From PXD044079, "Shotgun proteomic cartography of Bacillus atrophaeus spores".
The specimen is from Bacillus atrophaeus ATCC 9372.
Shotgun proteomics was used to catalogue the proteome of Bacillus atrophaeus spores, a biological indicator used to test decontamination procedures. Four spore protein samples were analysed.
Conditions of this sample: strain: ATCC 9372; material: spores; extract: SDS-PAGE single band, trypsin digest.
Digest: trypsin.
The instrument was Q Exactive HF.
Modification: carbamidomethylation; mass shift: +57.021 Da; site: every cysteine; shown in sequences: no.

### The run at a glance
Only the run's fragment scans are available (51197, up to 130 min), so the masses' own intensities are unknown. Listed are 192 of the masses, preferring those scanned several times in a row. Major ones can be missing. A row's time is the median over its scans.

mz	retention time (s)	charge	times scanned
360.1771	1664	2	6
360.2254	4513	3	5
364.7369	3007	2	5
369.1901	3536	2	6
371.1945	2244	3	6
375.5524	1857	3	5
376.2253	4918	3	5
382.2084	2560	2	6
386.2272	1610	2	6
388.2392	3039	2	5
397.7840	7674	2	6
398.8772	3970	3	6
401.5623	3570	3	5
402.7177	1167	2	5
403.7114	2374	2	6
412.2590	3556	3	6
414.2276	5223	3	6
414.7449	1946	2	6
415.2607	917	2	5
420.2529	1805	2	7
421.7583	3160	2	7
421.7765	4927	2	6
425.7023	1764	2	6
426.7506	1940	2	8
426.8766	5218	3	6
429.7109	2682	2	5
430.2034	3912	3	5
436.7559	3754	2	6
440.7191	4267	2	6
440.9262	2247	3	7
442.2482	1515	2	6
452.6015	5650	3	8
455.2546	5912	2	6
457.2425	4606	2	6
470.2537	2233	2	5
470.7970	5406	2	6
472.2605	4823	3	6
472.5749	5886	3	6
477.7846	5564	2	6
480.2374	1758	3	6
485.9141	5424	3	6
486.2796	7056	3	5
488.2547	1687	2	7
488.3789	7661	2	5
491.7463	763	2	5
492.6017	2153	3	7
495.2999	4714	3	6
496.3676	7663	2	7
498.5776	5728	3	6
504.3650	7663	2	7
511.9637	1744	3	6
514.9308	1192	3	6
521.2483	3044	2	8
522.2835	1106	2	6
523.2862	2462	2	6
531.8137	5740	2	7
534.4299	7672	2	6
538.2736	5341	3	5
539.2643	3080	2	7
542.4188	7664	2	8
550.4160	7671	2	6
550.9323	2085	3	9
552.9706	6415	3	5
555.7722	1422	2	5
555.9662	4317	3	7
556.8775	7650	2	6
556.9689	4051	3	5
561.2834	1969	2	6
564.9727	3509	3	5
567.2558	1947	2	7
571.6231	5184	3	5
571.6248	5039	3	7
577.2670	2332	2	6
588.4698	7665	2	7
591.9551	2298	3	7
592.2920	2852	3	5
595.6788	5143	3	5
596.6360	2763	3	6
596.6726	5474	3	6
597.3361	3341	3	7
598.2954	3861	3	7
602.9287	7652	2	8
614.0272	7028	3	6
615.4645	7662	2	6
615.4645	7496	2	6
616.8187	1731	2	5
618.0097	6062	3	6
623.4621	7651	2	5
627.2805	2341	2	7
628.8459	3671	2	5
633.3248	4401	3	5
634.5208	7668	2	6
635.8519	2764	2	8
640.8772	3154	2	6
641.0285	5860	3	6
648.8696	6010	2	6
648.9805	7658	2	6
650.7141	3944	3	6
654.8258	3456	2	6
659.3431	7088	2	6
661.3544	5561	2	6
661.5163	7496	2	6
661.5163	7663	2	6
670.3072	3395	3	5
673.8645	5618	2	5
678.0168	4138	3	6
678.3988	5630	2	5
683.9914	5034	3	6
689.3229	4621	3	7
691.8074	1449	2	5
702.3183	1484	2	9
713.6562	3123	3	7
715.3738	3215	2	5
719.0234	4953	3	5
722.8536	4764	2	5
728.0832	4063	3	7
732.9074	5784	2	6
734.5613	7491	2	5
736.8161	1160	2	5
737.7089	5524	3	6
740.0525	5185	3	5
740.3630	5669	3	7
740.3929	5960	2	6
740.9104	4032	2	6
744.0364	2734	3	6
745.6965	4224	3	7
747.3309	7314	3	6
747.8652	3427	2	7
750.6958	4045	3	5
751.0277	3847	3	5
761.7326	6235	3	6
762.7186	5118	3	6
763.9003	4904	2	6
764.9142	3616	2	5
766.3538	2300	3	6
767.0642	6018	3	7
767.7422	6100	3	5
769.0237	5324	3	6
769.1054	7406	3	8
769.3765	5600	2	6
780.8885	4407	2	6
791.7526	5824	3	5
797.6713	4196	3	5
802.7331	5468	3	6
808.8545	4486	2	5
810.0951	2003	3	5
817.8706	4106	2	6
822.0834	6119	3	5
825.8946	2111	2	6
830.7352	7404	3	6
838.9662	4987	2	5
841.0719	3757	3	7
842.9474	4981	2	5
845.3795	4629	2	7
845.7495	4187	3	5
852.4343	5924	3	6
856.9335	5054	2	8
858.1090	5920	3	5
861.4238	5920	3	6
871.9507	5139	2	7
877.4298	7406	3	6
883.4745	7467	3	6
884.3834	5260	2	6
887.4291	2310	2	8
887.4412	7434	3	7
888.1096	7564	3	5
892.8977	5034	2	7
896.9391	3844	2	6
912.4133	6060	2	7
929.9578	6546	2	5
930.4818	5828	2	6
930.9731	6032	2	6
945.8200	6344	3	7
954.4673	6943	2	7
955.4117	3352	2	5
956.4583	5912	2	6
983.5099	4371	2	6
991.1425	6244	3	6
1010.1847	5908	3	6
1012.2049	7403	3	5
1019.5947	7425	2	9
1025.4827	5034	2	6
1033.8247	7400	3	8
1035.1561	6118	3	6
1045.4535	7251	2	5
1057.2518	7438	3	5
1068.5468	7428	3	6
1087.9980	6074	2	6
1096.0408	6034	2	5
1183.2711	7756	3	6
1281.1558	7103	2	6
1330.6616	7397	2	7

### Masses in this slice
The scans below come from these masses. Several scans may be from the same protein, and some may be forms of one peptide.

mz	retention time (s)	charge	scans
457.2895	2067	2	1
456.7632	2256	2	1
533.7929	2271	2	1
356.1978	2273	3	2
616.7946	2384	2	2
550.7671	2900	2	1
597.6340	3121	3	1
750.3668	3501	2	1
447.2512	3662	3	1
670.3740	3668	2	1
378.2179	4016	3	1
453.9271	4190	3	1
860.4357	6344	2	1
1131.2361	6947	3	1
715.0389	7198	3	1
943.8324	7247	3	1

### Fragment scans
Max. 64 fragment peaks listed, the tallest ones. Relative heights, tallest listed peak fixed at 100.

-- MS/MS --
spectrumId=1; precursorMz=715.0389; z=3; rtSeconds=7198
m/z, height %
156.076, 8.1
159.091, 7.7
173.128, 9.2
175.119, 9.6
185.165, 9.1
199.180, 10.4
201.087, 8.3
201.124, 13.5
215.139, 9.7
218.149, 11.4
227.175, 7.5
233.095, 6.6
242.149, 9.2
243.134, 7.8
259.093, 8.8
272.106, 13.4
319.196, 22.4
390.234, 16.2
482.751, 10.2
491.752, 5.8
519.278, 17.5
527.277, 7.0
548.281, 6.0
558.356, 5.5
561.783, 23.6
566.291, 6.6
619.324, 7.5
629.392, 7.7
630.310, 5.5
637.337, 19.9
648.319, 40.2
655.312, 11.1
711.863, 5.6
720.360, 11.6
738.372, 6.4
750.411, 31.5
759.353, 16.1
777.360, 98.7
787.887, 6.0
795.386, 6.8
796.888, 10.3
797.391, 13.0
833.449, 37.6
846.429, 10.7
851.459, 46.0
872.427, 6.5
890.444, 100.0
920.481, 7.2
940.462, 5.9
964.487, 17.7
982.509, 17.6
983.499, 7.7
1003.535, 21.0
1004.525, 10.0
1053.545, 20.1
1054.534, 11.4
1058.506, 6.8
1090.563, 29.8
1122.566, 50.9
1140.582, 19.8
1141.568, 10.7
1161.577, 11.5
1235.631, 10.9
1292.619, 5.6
Fragment annotation: 890.44 -> y8, 777.36 -> y7, 1122.57 -> b11-H2O, 851.46 -> b8, 648.32 -> y6, 833.45 -> b8-H2O, 750.41 -> b7, 1090.56 -> y10, 561.78 -> b11-H2O 2+, 319.20 -> y3, 1003.54 -> y9, 1053.55 -> b10, 637.34 -> b6, 1140.58 -> b11, 964.49 -> b9-H2O, 982.51 -> b9, 519.28 -> y5, 390.23 -> y4, 759.35 -> y7-H2O, 201.12 -> b2, 1161.58 -> y11, 218.15 -> y2, 1235.63 -> b12-H2O, 199.18 -> internal-LI-CO, 482.75 -> b9-H2O 2+, 215.14 -> internal-LT, 173.13 -> a2, 259.09 -> internal-EE, 201.09 -> internal-EA, 243.13 -> internal-IE, 227.18 -> internal-LI, 619.32 -> b6-H2O, 527.28 -> b10 2+, 566.29 -> b5, 233.10 -> internal-TM, 872.43 -> y8-H2O, 548.28 -> b5-H2O, 491.75 -> b9 2+, 1292.62 -> y12, 630.31 -> y6-H2O
Leading candidate: LSIHDALTMASLIEEEATAK (99%)

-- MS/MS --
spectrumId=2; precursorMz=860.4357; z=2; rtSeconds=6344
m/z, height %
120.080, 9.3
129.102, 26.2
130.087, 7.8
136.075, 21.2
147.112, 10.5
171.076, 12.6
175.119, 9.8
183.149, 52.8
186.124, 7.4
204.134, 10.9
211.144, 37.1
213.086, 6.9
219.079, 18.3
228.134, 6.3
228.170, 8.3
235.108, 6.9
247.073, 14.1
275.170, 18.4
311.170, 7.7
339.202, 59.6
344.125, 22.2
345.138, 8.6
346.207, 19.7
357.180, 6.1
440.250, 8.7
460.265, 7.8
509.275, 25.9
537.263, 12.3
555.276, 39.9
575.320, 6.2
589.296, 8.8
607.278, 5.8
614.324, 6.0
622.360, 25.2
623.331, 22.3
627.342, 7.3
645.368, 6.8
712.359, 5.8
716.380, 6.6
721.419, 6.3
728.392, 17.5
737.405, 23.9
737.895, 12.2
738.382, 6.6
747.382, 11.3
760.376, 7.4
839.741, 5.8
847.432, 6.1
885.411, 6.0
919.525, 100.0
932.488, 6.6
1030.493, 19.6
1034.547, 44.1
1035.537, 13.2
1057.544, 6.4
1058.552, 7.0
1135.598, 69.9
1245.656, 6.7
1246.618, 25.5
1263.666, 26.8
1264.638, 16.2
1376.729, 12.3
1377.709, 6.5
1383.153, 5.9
Fragment annotation: 919.53 -> y9, 1135.60 -> y11, 339.20 -> internal-PLQ, 183.15 -> internal-PL-CO, 1034.55 -> y10, 555.28 -> internal-PLQTD, 211.14 -> internal-PL, 1263.67 -> y12, 129.10 -> y1-H2O, 509.28 -> y5, 1246.62 -> y12-NH3, 622.36 -> y6, 737.41 -> y14 2+, 623.33 -> y12-H2O 2+, 344.13 -> b3, 136.08 -> immonium Y, 346.21 -> y4, 275.17 -> y3, 219.08 -> a2, 728.39 -> y14-H2O 2+, 247.07 -> b2, 1376.73 -> y13, 204.13 -> y2, 147.11 -> y1, 440.25 -> internal-PLQT, 345.14 -> internal-QTD, 460.27 -> y9 2+, 130.09 -> y1-NH3, 186.12 -> y2-H2O, 235.11 -> internal-YA, 213.09 -> internal-DP, 1245.66 -> y12-H2O, 721.42 -> y7
Leading candidate: DMPLQTDPTVLYAAGK (99%)

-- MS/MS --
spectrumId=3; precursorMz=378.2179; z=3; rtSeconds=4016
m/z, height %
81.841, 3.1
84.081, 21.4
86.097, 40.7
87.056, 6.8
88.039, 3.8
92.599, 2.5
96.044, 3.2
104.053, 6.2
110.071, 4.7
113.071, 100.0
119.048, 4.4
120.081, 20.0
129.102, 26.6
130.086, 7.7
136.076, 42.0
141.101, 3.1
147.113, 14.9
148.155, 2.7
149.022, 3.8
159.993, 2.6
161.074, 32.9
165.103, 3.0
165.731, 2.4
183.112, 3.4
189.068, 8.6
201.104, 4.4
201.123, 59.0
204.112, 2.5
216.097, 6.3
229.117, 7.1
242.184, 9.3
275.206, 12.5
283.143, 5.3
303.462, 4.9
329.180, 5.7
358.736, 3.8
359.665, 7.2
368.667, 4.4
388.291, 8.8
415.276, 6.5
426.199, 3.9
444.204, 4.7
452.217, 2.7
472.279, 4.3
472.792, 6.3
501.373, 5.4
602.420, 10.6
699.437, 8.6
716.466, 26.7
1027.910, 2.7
Fragment annotation: 86.10 -> immonium L/I, 161.07 -> a2, 716.47 -> y6, 129.10 -> y1-H2O, 84.08 -> immonium K-NH3, 147.11 -> y1, 275.21 -> y2, 602.42 -> y5, 388.29 -> y3, 699.44 -> y6-NH3, 189.07 -> b2, 130.09 -> y1-NH3, 87.06 -> immonium N, 415.28 -> y7 2+, 472.79 -> y8 2+, 104.05 -> immonium M, 329.18 -> internal-LNT, 501.37 -> y4, 358.74 -> y6 2+, 88.04 -> immonium D
Leading candidate: GMDLNTIIKK (99%)

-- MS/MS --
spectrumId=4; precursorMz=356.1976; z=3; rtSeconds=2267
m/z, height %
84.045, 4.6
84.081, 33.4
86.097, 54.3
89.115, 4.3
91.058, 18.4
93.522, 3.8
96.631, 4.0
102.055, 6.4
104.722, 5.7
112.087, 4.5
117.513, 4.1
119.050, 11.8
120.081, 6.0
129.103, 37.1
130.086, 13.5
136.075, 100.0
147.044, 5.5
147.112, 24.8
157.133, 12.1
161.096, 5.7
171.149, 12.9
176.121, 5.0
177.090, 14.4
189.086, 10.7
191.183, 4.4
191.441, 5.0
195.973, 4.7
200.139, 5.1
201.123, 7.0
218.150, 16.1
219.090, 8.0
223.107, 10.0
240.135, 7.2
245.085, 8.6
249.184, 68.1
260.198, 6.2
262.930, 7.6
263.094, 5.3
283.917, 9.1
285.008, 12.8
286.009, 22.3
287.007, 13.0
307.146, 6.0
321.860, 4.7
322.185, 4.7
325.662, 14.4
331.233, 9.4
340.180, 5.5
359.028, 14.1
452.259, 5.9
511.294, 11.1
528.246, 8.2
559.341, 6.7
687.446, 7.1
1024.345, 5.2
Fragment annotation: 136.08 -> immonium Y, 86.10 -> immonium L/I, 129.10 -> y1-H2O, 84.08 -> immonium K-NH3, 147.11 -> y1, 218.15 -> y2, 130.09 -> y1-NH3, 223.11 -> a2, 331.23 -> y3, 201.12 -> y2-NH3, 559.34 -> y5, 102.06 -> immonium E, 452.26 -> y8 2+, 200.14 -> y2-H2O, 84.05 -> immonium E-H2O
Leading candidate: YSEKDIIAK (99%)

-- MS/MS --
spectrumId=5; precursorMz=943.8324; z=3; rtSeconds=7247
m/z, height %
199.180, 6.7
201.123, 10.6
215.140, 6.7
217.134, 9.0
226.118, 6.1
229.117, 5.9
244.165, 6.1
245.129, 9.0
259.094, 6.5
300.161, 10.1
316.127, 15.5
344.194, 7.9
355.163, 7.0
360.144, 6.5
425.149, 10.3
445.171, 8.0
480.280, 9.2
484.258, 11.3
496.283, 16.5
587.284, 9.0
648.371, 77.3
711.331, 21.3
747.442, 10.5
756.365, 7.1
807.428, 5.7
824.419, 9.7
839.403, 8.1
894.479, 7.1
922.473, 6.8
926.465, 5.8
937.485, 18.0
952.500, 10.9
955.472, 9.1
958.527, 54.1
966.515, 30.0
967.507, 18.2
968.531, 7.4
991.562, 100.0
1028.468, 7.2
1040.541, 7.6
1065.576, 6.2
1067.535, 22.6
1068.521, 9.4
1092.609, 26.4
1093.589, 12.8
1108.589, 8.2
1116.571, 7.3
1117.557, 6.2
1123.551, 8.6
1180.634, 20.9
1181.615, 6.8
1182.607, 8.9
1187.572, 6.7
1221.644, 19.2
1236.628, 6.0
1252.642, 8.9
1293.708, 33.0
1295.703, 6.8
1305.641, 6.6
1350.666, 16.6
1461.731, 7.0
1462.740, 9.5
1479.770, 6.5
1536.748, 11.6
Fragment annotation: 991.56 -> y9, 648.37 -> y6, 1293.71 -> b12, 1092.61 -> y10, 1067.54 -> b10, 1180.63 -> b11, 1221.64 -> y11, 496.28 -> y9 2+, 316.13 -> internal-WE, 1536.75 -> y13, 952.50 -> b9, 201.12 -> a2, 747.44 -> y7, 1462.74 -> b13-NH3, 480.28 -> y4, 245.13 -> internal-PF, 217.13 -> internal-PF-CO, 445.17 -> internal-WEE, 344.19 -> internal-PFV, 355.16 -> internal-PGAE, 259.09 -> internal-EE, 1479.77 -> b13, 226.12 -> internal-PGA, 229.12 -> b2, 807.43 -> b8-NH3
Leading candidate: DLKPGAEIQDIIWEETPFVPAFSVK (99%)

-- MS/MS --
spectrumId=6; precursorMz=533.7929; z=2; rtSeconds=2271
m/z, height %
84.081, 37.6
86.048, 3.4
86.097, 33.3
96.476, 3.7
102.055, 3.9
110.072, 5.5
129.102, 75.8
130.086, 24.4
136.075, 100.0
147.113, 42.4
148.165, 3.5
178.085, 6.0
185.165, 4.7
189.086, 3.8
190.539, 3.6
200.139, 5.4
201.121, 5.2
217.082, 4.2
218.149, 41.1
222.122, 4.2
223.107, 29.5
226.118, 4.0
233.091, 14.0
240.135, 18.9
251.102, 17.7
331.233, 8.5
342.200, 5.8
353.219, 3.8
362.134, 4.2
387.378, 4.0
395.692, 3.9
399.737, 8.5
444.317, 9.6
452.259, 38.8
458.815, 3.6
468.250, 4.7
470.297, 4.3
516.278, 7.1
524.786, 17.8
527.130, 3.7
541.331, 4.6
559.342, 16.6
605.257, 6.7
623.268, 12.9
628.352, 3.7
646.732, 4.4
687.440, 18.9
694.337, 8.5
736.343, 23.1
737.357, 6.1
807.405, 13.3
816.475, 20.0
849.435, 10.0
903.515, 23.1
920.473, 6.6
The same neutral mass as scan 4, in a different charge state and at about the same time. The peaks in common include that scan's y1, y2, y3, y5 and y8 2+.
Fragment annotation: 136.08 -> immonium Y, 129.10 -> y1-H2O, 147.11 -> y1, 218.15 -> y2, 452.26 -> y8 2+, 84.08 -> immonium K-NH3, 86.10 -> immonium L/I, 223.11 -> a2, 130.09 -> y1-NH3, 736.34 -> b6, 903.52 -> y8, 816.48 -> y7, 687.44 -> y6, 524.79 -> prec-H2O 2+, 251.10 -> b2, 559.34 -> y5, 233.09 -> b2-H2O, 623.27 -> b5, 849.44 -> b7, 444.32 -> y4, 331.23 -> y3, 399.74 -> y7-H2O 2+, 605.26 -> b5-H2O, 920.47 -> b8, 342.20 -> internal-DII, 200.14 -> y2-H2O, 201.12 -> y2-NH3, 541.33 -> y5-H2O, 470.30 -> internal-KDII, 217.08 -> internal-SE, 362.13 -> b3-H2O, 102.06 -> immonium E, 189.09 -> internal-SE-CO
Leading candidate: YSEKDIIAK (99%)

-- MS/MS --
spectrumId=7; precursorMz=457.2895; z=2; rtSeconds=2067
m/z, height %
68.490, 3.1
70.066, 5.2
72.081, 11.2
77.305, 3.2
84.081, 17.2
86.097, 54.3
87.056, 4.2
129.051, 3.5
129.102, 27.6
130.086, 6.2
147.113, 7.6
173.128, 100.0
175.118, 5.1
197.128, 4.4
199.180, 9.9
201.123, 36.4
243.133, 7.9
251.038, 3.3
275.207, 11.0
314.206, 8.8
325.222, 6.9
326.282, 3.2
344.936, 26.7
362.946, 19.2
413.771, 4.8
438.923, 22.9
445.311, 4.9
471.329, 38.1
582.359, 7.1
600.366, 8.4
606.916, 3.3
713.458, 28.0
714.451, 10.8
Fragment annotation: 173.13 -> a2, 86.10 -> immonium L/I, 471.33 -> y4, 201.12 -> b2, 713.46 -> y6, 129.10 -> y1-H2O, 84.08 -> immonium K-NH3, 72.08 -> immonium V, 275.21 -> y2, 314.21 -> b3, 600.37 -> y5, 243.13 -> internal-LE, 147.11 -> y1, 582.36 -> y5-H2O, 325.22 -> internal-PVK, 130.09 -> y1-NH3, 70.07 -> immonium P, 413.77 -> y7 2+, 197.13 -> internal-PV
Leading candidate: SLLEPVKK (99%)

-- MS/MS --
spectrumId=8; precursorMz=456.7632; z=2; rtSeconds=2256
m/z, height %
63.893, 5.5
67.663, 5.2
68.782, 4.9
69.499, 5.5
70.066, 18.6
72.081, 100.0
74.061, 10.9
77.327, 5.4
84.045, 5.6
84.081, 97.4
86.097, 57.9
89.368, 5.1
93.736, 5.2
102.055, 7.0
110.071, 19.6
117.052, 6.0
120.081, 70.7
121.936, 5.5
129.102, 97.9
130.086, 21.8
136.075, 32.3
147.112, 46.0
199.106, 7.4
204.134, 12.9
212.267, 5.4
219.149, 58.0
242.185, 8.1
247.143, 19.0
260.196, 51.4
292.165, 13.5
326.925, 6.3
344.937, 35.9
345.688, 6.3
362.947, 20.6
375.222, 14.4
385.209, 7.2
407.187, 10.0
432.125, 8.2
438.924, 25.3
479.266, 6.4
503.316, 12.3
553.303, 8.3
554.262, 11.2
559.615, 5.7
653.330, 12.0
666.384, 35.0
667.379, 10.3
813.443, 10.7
Fragment annotation: 72.08 -> immonium V, 129.10 -> y1-H2O, 84.08 -> immonium K-NH3, 120.08 -> immonium F, 219.15 -> a2, 86.10 -> immonium L/I, 260.20 -> y2, 147.11 -> y1, 666.38 -> y5, 136.08 -> immonium Y, 130.09 -> y1-NH3, 247.14 -> b2, 375.22 -> y3, 292.17 -> internal-YK, 503.32 -> y4, 653.33 -> b5, 554.26 -> internal-FYKD, 813.44 -> y6, 242.19 -> y2-H2O
Leading candidate: VFYKDLK (99%)

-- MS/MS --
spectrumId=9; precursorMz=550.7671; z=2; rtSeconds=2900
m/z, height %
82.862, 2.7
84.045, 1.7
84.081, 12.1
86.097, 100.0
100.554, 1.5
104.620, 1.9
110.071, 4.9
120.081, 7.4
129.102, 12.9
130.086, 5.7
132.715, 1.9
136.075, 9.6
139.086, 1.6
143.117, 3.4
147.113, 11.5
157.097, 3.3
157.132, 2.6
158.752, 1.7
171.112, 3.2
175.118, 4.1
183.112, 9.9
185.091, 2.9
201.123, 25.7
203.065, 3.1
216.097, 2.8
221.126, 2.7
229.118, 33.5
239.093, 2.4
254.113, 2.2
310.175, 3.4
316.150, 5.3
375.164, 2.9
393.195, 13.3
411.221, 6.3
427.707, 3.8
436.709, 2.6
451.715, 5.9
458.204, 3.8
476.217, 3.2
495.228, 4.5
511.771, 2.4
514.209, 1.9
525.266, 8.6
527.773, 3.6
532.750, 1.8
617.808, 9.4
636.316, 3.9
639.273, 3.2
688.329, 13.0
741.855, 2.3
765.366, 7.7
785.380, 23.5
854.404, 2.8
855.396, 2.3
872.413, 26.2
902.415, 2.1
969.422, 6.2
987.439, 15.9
Fragment annotation: 86.10 -> immonium L/I, 229.12 -> b2, 872.41 -> y7, 201.12 -> a2, 785.38 -> y6, 987.44 -> y8, 393.20 -> y6 2+, 688.33 -> y5, 129.10 -> y1-H2O, 84.08 -> immonium K-NH3, 147.11 -> y1, 136.08 -> immonium Y, 525.27 -> y4, 411.22 -> y3, 969.42 -> y8-H2O, 130.09 -> y1-NH3, 316.15 -> b3, 427.71 -> y7-H2O 2+, 310.18 -> y2, 157.10 -> internal-SP-CO, 639.27 -> internal-PYNTY, 203.07 -> internal-DS, 185.09 -> internal-SP, 375.16 -> internal-PYN, 216.10 -> internal-NT, 854.40 -> y7-H2O, 436.71 -> y7 2+
Leading candidate: IDSPYNTYK (99%)

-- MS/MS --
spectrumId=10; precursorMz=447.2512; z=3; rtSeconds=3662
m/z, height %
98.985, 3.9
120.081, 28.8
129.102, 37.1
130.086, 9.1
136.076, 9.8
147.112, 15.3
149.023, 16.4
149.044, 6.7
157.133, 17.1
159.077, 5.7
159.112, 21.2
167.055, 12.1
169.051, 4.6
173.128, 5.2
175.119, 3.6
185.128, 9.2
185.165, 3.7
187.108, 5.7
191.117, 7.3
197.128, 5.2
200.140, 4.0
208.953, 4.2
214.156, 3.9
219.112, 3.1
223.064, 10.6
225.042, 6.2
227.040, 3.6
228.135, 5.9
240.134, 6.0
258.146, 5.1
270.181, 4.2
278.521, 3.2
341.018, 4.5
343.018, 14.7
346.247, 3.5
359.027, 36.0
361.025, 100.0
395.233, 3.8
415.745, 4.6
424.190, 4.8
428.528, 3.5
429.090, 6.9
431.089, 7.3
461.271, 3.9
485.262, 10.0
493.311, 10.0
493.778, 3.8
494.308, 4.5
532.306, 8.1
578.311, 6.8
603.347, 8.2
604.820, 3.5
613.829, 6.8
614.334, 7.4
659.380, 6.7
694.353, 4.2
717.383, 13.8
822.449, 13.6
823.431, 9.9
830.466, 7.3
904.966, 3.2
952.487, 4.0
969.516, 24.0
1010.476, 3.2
Fragment annotation: 129.10 -> y1-H2O, 120.08 -> immonium F, 969.52 -> y7, 157.13 -> a2, 147.11 -> y1, 822.45 -> y6, 485.26 -> y7 2+, 136.08 -> immonium Y, 185.13 -> b2, 130.09 -> y1-NH3, 614.33 -> y10 2+ isotope, 613.83 -> y10 2+, 578.31 -> y9 2+, 659.38 -> y5, 258.15 -> y2-H2O, 952.49 -> y7-NH3, 604.82 -> y10-H2O 2+
Leading candidate: IASVFYNRLEK (99%)
Probably co-isolated: QLLGVINAADAKK [z=3] - 346.25 -> y3, 461.27 -> y4, 532.31 -> y5, 603.35 -> y6, 717.38 -> y7

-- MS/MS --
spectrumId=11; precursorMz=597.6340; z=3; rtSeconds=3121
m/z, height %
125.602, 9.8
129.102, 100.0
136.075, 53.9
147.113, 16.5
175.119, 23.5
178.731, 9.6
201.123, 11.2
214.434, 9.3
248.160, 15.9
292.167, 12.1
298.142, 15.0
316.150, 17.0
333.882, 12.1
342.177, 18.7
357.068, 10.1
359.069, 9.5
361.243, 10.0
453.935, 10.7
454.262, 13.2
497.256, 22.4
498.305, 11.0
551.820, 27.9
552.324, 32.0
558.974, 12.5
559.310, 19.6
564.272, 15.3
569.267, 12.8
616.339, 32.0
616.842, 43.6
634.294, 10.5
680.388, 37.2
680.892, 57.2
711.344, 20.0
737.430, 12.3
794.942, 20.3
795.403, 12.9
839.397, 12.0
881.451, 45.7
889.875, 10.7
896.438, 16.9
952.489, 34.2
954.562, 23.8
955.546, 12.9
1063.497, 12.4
Fragment annotation: 129.10 -> y1-H2O, 136.08 -> immonium Y, 881.45 -> y7, 952.49 -> y8, 711.34 -> b7, 147.11 -> y1, 248.16 -> y2, 564.27 -> b6, 292.17 -> b2, 839.40 -> b8, 498.31 -> y4, 361.24 -> y3
Leading candidate: YKGASGFQAGYYHLTK (99%)

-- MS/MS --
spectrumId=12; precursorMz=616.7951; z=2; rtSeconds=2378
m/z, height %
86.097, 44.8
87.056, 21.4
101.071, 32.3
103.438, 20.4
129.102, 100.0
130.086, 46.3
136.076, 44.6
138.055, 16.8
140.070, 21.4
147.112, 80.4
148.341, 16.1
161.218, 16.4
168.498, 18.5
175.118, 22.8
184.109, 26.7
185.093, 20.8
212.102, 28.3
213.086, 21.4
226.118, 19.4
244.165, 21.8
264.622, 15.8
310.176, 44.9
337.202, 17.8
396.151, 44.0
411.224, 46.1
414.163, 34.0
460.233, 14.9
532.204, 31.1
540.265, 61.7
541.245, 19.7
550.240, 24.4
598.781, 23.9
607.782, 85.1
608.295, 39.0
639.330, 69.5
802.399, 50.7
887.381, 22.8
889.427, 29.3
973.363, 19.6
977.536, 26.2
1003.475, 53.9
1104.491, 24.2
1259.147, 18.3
Fragment annotation: 129.10 -> y1-H2O, 607.78 -> prec-H2O 2+, 147.11 -> y1, 639.33 -> y5, 540.27 -> y4, 1003.48 -> y8, 802.40 -> y6, 130.09 -> y1-NH3, 411.22 -> y3, 310.18 -> y2, 136.08 -> immonium Y, 414.16 -> b4-NH3, 101.07 -> a1, 889.43 -> y7, 212.10 -> b2-H2O, 213.09 -> b2-NH3, 87.06 -> immonium N
Leading candidate: QTNSYVETYK (99%)

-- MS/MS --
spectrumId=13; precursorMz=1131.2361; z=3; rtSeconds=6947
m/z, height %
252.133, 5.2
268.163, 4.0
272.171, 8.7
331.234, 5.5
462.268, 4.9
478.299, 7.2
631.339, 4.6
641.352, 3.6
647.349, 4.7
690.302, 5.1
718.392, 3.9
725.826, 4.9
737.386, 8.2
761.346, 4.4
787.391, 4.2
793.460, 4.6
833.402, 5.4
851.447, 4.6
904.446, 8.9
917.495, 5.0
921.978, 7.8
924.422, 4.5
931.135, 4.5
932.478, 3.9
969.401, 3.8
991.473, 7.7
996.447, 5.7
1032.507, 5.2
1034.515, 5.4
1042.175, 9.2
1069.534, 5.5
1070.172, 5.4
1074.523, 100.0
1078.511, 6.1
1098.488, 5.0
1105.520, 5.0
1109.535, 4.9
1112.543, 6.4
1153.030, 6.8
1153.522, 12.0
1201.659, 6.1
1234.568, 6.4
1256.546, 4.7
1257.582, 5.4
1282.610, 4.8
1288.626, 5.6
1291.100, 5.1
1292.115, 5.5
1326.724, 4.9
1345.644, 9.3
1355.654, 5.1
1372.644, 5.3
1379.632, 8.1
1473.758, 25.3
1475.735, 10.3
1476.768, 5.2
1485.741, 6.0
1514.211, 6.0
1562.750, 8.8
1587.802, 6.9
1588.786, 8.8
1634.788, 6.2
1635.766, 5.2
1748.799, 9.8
Fragment annotation: 1074.52 -> y30 3+, 1473.76 -> y12, 1042.18 -> y29 3+, 1562.75 -> y29 2+, 737.39 -> y12 2+, 921.98 -> y16 2+, 478.30 -> y4, 1587.80 -> y13, 1485.74 -> y27 2+, 1514.21 -> y28 2+, 331.23 -> y3, 917.50 -> y7, 631.34 -> y10 2+, 268.16 -> b3, 641.35 -> y5
Leading candidate: GLPPGPIANAGESSWDAALNPDKTDYLYFLAK (90%)

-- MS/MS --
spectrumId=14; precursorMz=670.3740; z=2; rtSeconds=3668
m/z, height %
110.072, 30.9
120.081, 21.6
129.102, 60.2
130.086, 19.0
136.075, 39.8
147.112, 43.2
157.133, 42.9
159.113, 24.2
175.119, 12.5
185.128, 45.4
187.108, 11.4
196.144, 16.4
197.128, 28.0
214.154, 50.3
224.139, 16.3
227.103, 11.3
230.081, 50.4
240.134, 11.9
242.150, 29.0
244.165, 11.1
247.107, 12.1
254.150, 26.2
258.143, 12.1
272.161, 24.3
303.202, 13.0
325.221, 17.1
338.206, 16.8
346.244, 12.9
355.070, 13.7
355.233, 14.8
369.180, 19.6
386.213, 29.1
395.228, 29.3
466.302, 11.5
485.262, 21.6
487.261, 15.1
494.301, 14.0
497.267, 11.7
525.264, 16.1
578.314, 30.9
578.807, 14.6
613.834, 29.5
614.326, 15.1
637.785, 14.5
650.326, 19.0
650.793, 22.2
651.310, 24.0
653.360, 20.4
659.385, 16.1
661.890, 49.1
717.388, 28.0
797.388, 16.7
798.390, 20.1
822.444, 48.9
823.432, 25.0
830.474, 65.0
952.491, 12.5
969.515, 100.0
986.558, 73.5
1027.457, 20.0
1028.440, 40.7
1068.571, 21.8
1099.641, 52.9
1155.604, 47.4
The same neutral mass as scan 10, in a different charge state and at about the same time. Recurring here: scan 10's b2, y1, y5, y6, y7, y7 2+, y9 2+ and y10 2+.
Fragment annotation: 969.52 -> y7, 129.10 -> y1-H2O, 822.44 -> y6, 1155.60 -> y9, 185.13 -> b2, 147.11 -> y1, 157.13 -> a2, 136.08 -> immonium Y, 578.31 -> y9 2+, 613.83 -> y10 2+, 254.15 -> b3-H2O, 272.16 -> b3, 1068.57 -> y8, 485.26 -> y7 2+, 120.08 -> immonium F, 130.09 -> y1-NH3, 659.39 -> y5, 952.49 -> y7-NH3, 258.14 -> y2-H2O, 244.17 -> a3
Leading candidate: IASVFYNRLEK (99%)
Probably co-isolated: QLLGVINAADAKK [z=2] - 242.15 -> b2, 346.24 -> y3, 355.23 -> b3, 717.39 -> y7, 830.47 -> y8, 986.56 -> y10, 1099.64 -> y11

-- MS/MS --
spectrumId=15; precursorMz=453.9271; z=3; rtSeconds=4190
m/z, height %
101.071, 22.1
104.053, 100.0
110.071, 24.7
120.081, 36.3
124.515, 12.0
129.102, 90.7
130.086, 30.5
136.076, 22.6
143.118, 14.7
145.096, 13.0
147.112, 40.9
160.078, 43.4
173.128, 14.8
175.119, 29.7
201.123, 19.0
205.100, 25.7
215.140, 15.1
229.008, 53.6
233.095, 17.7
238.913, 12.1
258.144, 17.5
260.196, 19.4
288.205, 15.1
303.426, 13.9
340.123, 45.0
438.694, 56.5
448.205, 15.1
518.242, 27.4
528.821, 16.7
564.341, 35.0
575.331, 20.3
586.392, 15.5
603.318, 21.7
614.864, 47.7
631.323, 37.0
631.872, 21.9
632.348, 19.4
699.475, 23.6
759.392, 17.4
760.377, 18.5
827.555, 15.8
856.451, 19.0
Fragment annotation: 104.05 -> immonium M, 129.10 -> y1-H2O, 614.86 -> y11 2+, 147.11 -> y1, 564.34 -> y10 2+, 130.09 -> y1-NH3, 205.10 -> a2, 699.48 -> y6, 260.20 -> y2, 233.10 -> b2, 528.82 -> y9 2+, 586.39 -> y5
Leading candidate: MTANDKIVNILK (99%)

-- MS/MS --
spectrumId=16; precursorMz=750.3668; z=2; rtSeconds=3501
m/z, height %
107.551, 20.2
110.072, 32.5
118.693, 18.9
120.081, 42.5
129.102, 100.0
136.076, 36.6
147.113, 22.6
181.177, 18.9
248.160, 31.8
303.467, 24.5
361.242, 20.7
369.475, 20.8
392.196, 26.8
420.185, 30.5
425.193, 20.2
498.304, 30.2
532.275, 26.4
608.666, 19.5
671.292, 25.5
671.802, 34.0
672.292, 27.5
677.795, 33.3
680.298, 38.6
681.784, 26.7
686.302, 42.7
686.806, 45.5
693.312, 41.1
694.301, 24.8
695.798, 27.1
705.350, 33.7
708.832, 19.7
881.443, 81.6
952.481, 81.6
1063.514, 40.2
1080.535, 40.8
Against scan 11, this peptide measures about 291.16 Da lighter. Recurring here: scan 11's y1, y2, y3, y4, y7 and y8. Shifted by that mass: that scan's b7 to 420.19 (b5 here).
Fragment annotation: 129.10 -> y1-H2O, 881.44 -> y7, 952.48 -> y8, 120.08 -> immonium F, 1080.54 -> y9, 1063.51 -> y9-NH3, 136.08 -> immonium Y, 110.07 -> immonium H, 248.16 -> y2, 420.19 -> b5, 498.30 -> y4, 147.11 -> y1, 361.24 -> y3
Leading candidate: GASGFQAGYYHLTK (99%)

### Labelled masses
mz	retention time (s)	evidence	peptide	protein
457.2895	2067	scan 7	SLLEPVKK	mltG
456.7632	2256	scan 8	VFYKDLK	mltG
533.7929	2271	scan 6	YSEKDIIAK	mltG
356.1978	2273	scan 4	YSEKDIIAK	mltG
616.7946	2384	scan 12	QTNSYVETYK	mltG
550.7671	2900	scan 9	IDSPYNTYK	mltG
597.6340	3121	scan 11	YKGASGFQAGYYHLTK	mltG
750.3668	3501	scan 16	GASGFQAGYYHLTK	mltG
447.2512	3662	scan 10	IASVFYNRLEK	mltG
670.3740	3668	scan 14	IASVFYNRLEK	mltG
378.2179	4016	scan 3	GMDLNTIIKK	mltG
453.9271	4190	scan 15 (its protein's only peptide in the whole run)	MTANDKIVNILK	quorum-quenching N-acyl-homoserine lactonase (A0ABM5LZK0) (rests on one peptide)
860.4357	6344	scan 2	DMPLQTDPTVLYAAGK	mltG
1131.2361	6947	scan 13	GLPPGPIANAGESSWDAALNPDKTDYLYFLAK	mltG
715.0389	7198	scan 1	LSIHDALTMASLIEEEATAK	mltG
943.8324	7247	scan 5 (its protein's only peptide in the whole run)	DLKPGAEIQDIIWEETPFVPAFSVK	Lipoprotein (A0ABN3ZA50) (rests on one peptide)

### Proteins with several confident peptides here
- Scans 1, 2, 3, 4, 6, 7, 8, 9, 10, 11, 12, 13, 14 and 16: 12 peptides of Endolytic murein transglycosylase (mltG, A0ABM5LZ57). These scans cover residues 44-51, 92-117, 150-158, 217-226, 234-253, 259-285, 290-305 and 308-339 of its 367 residues.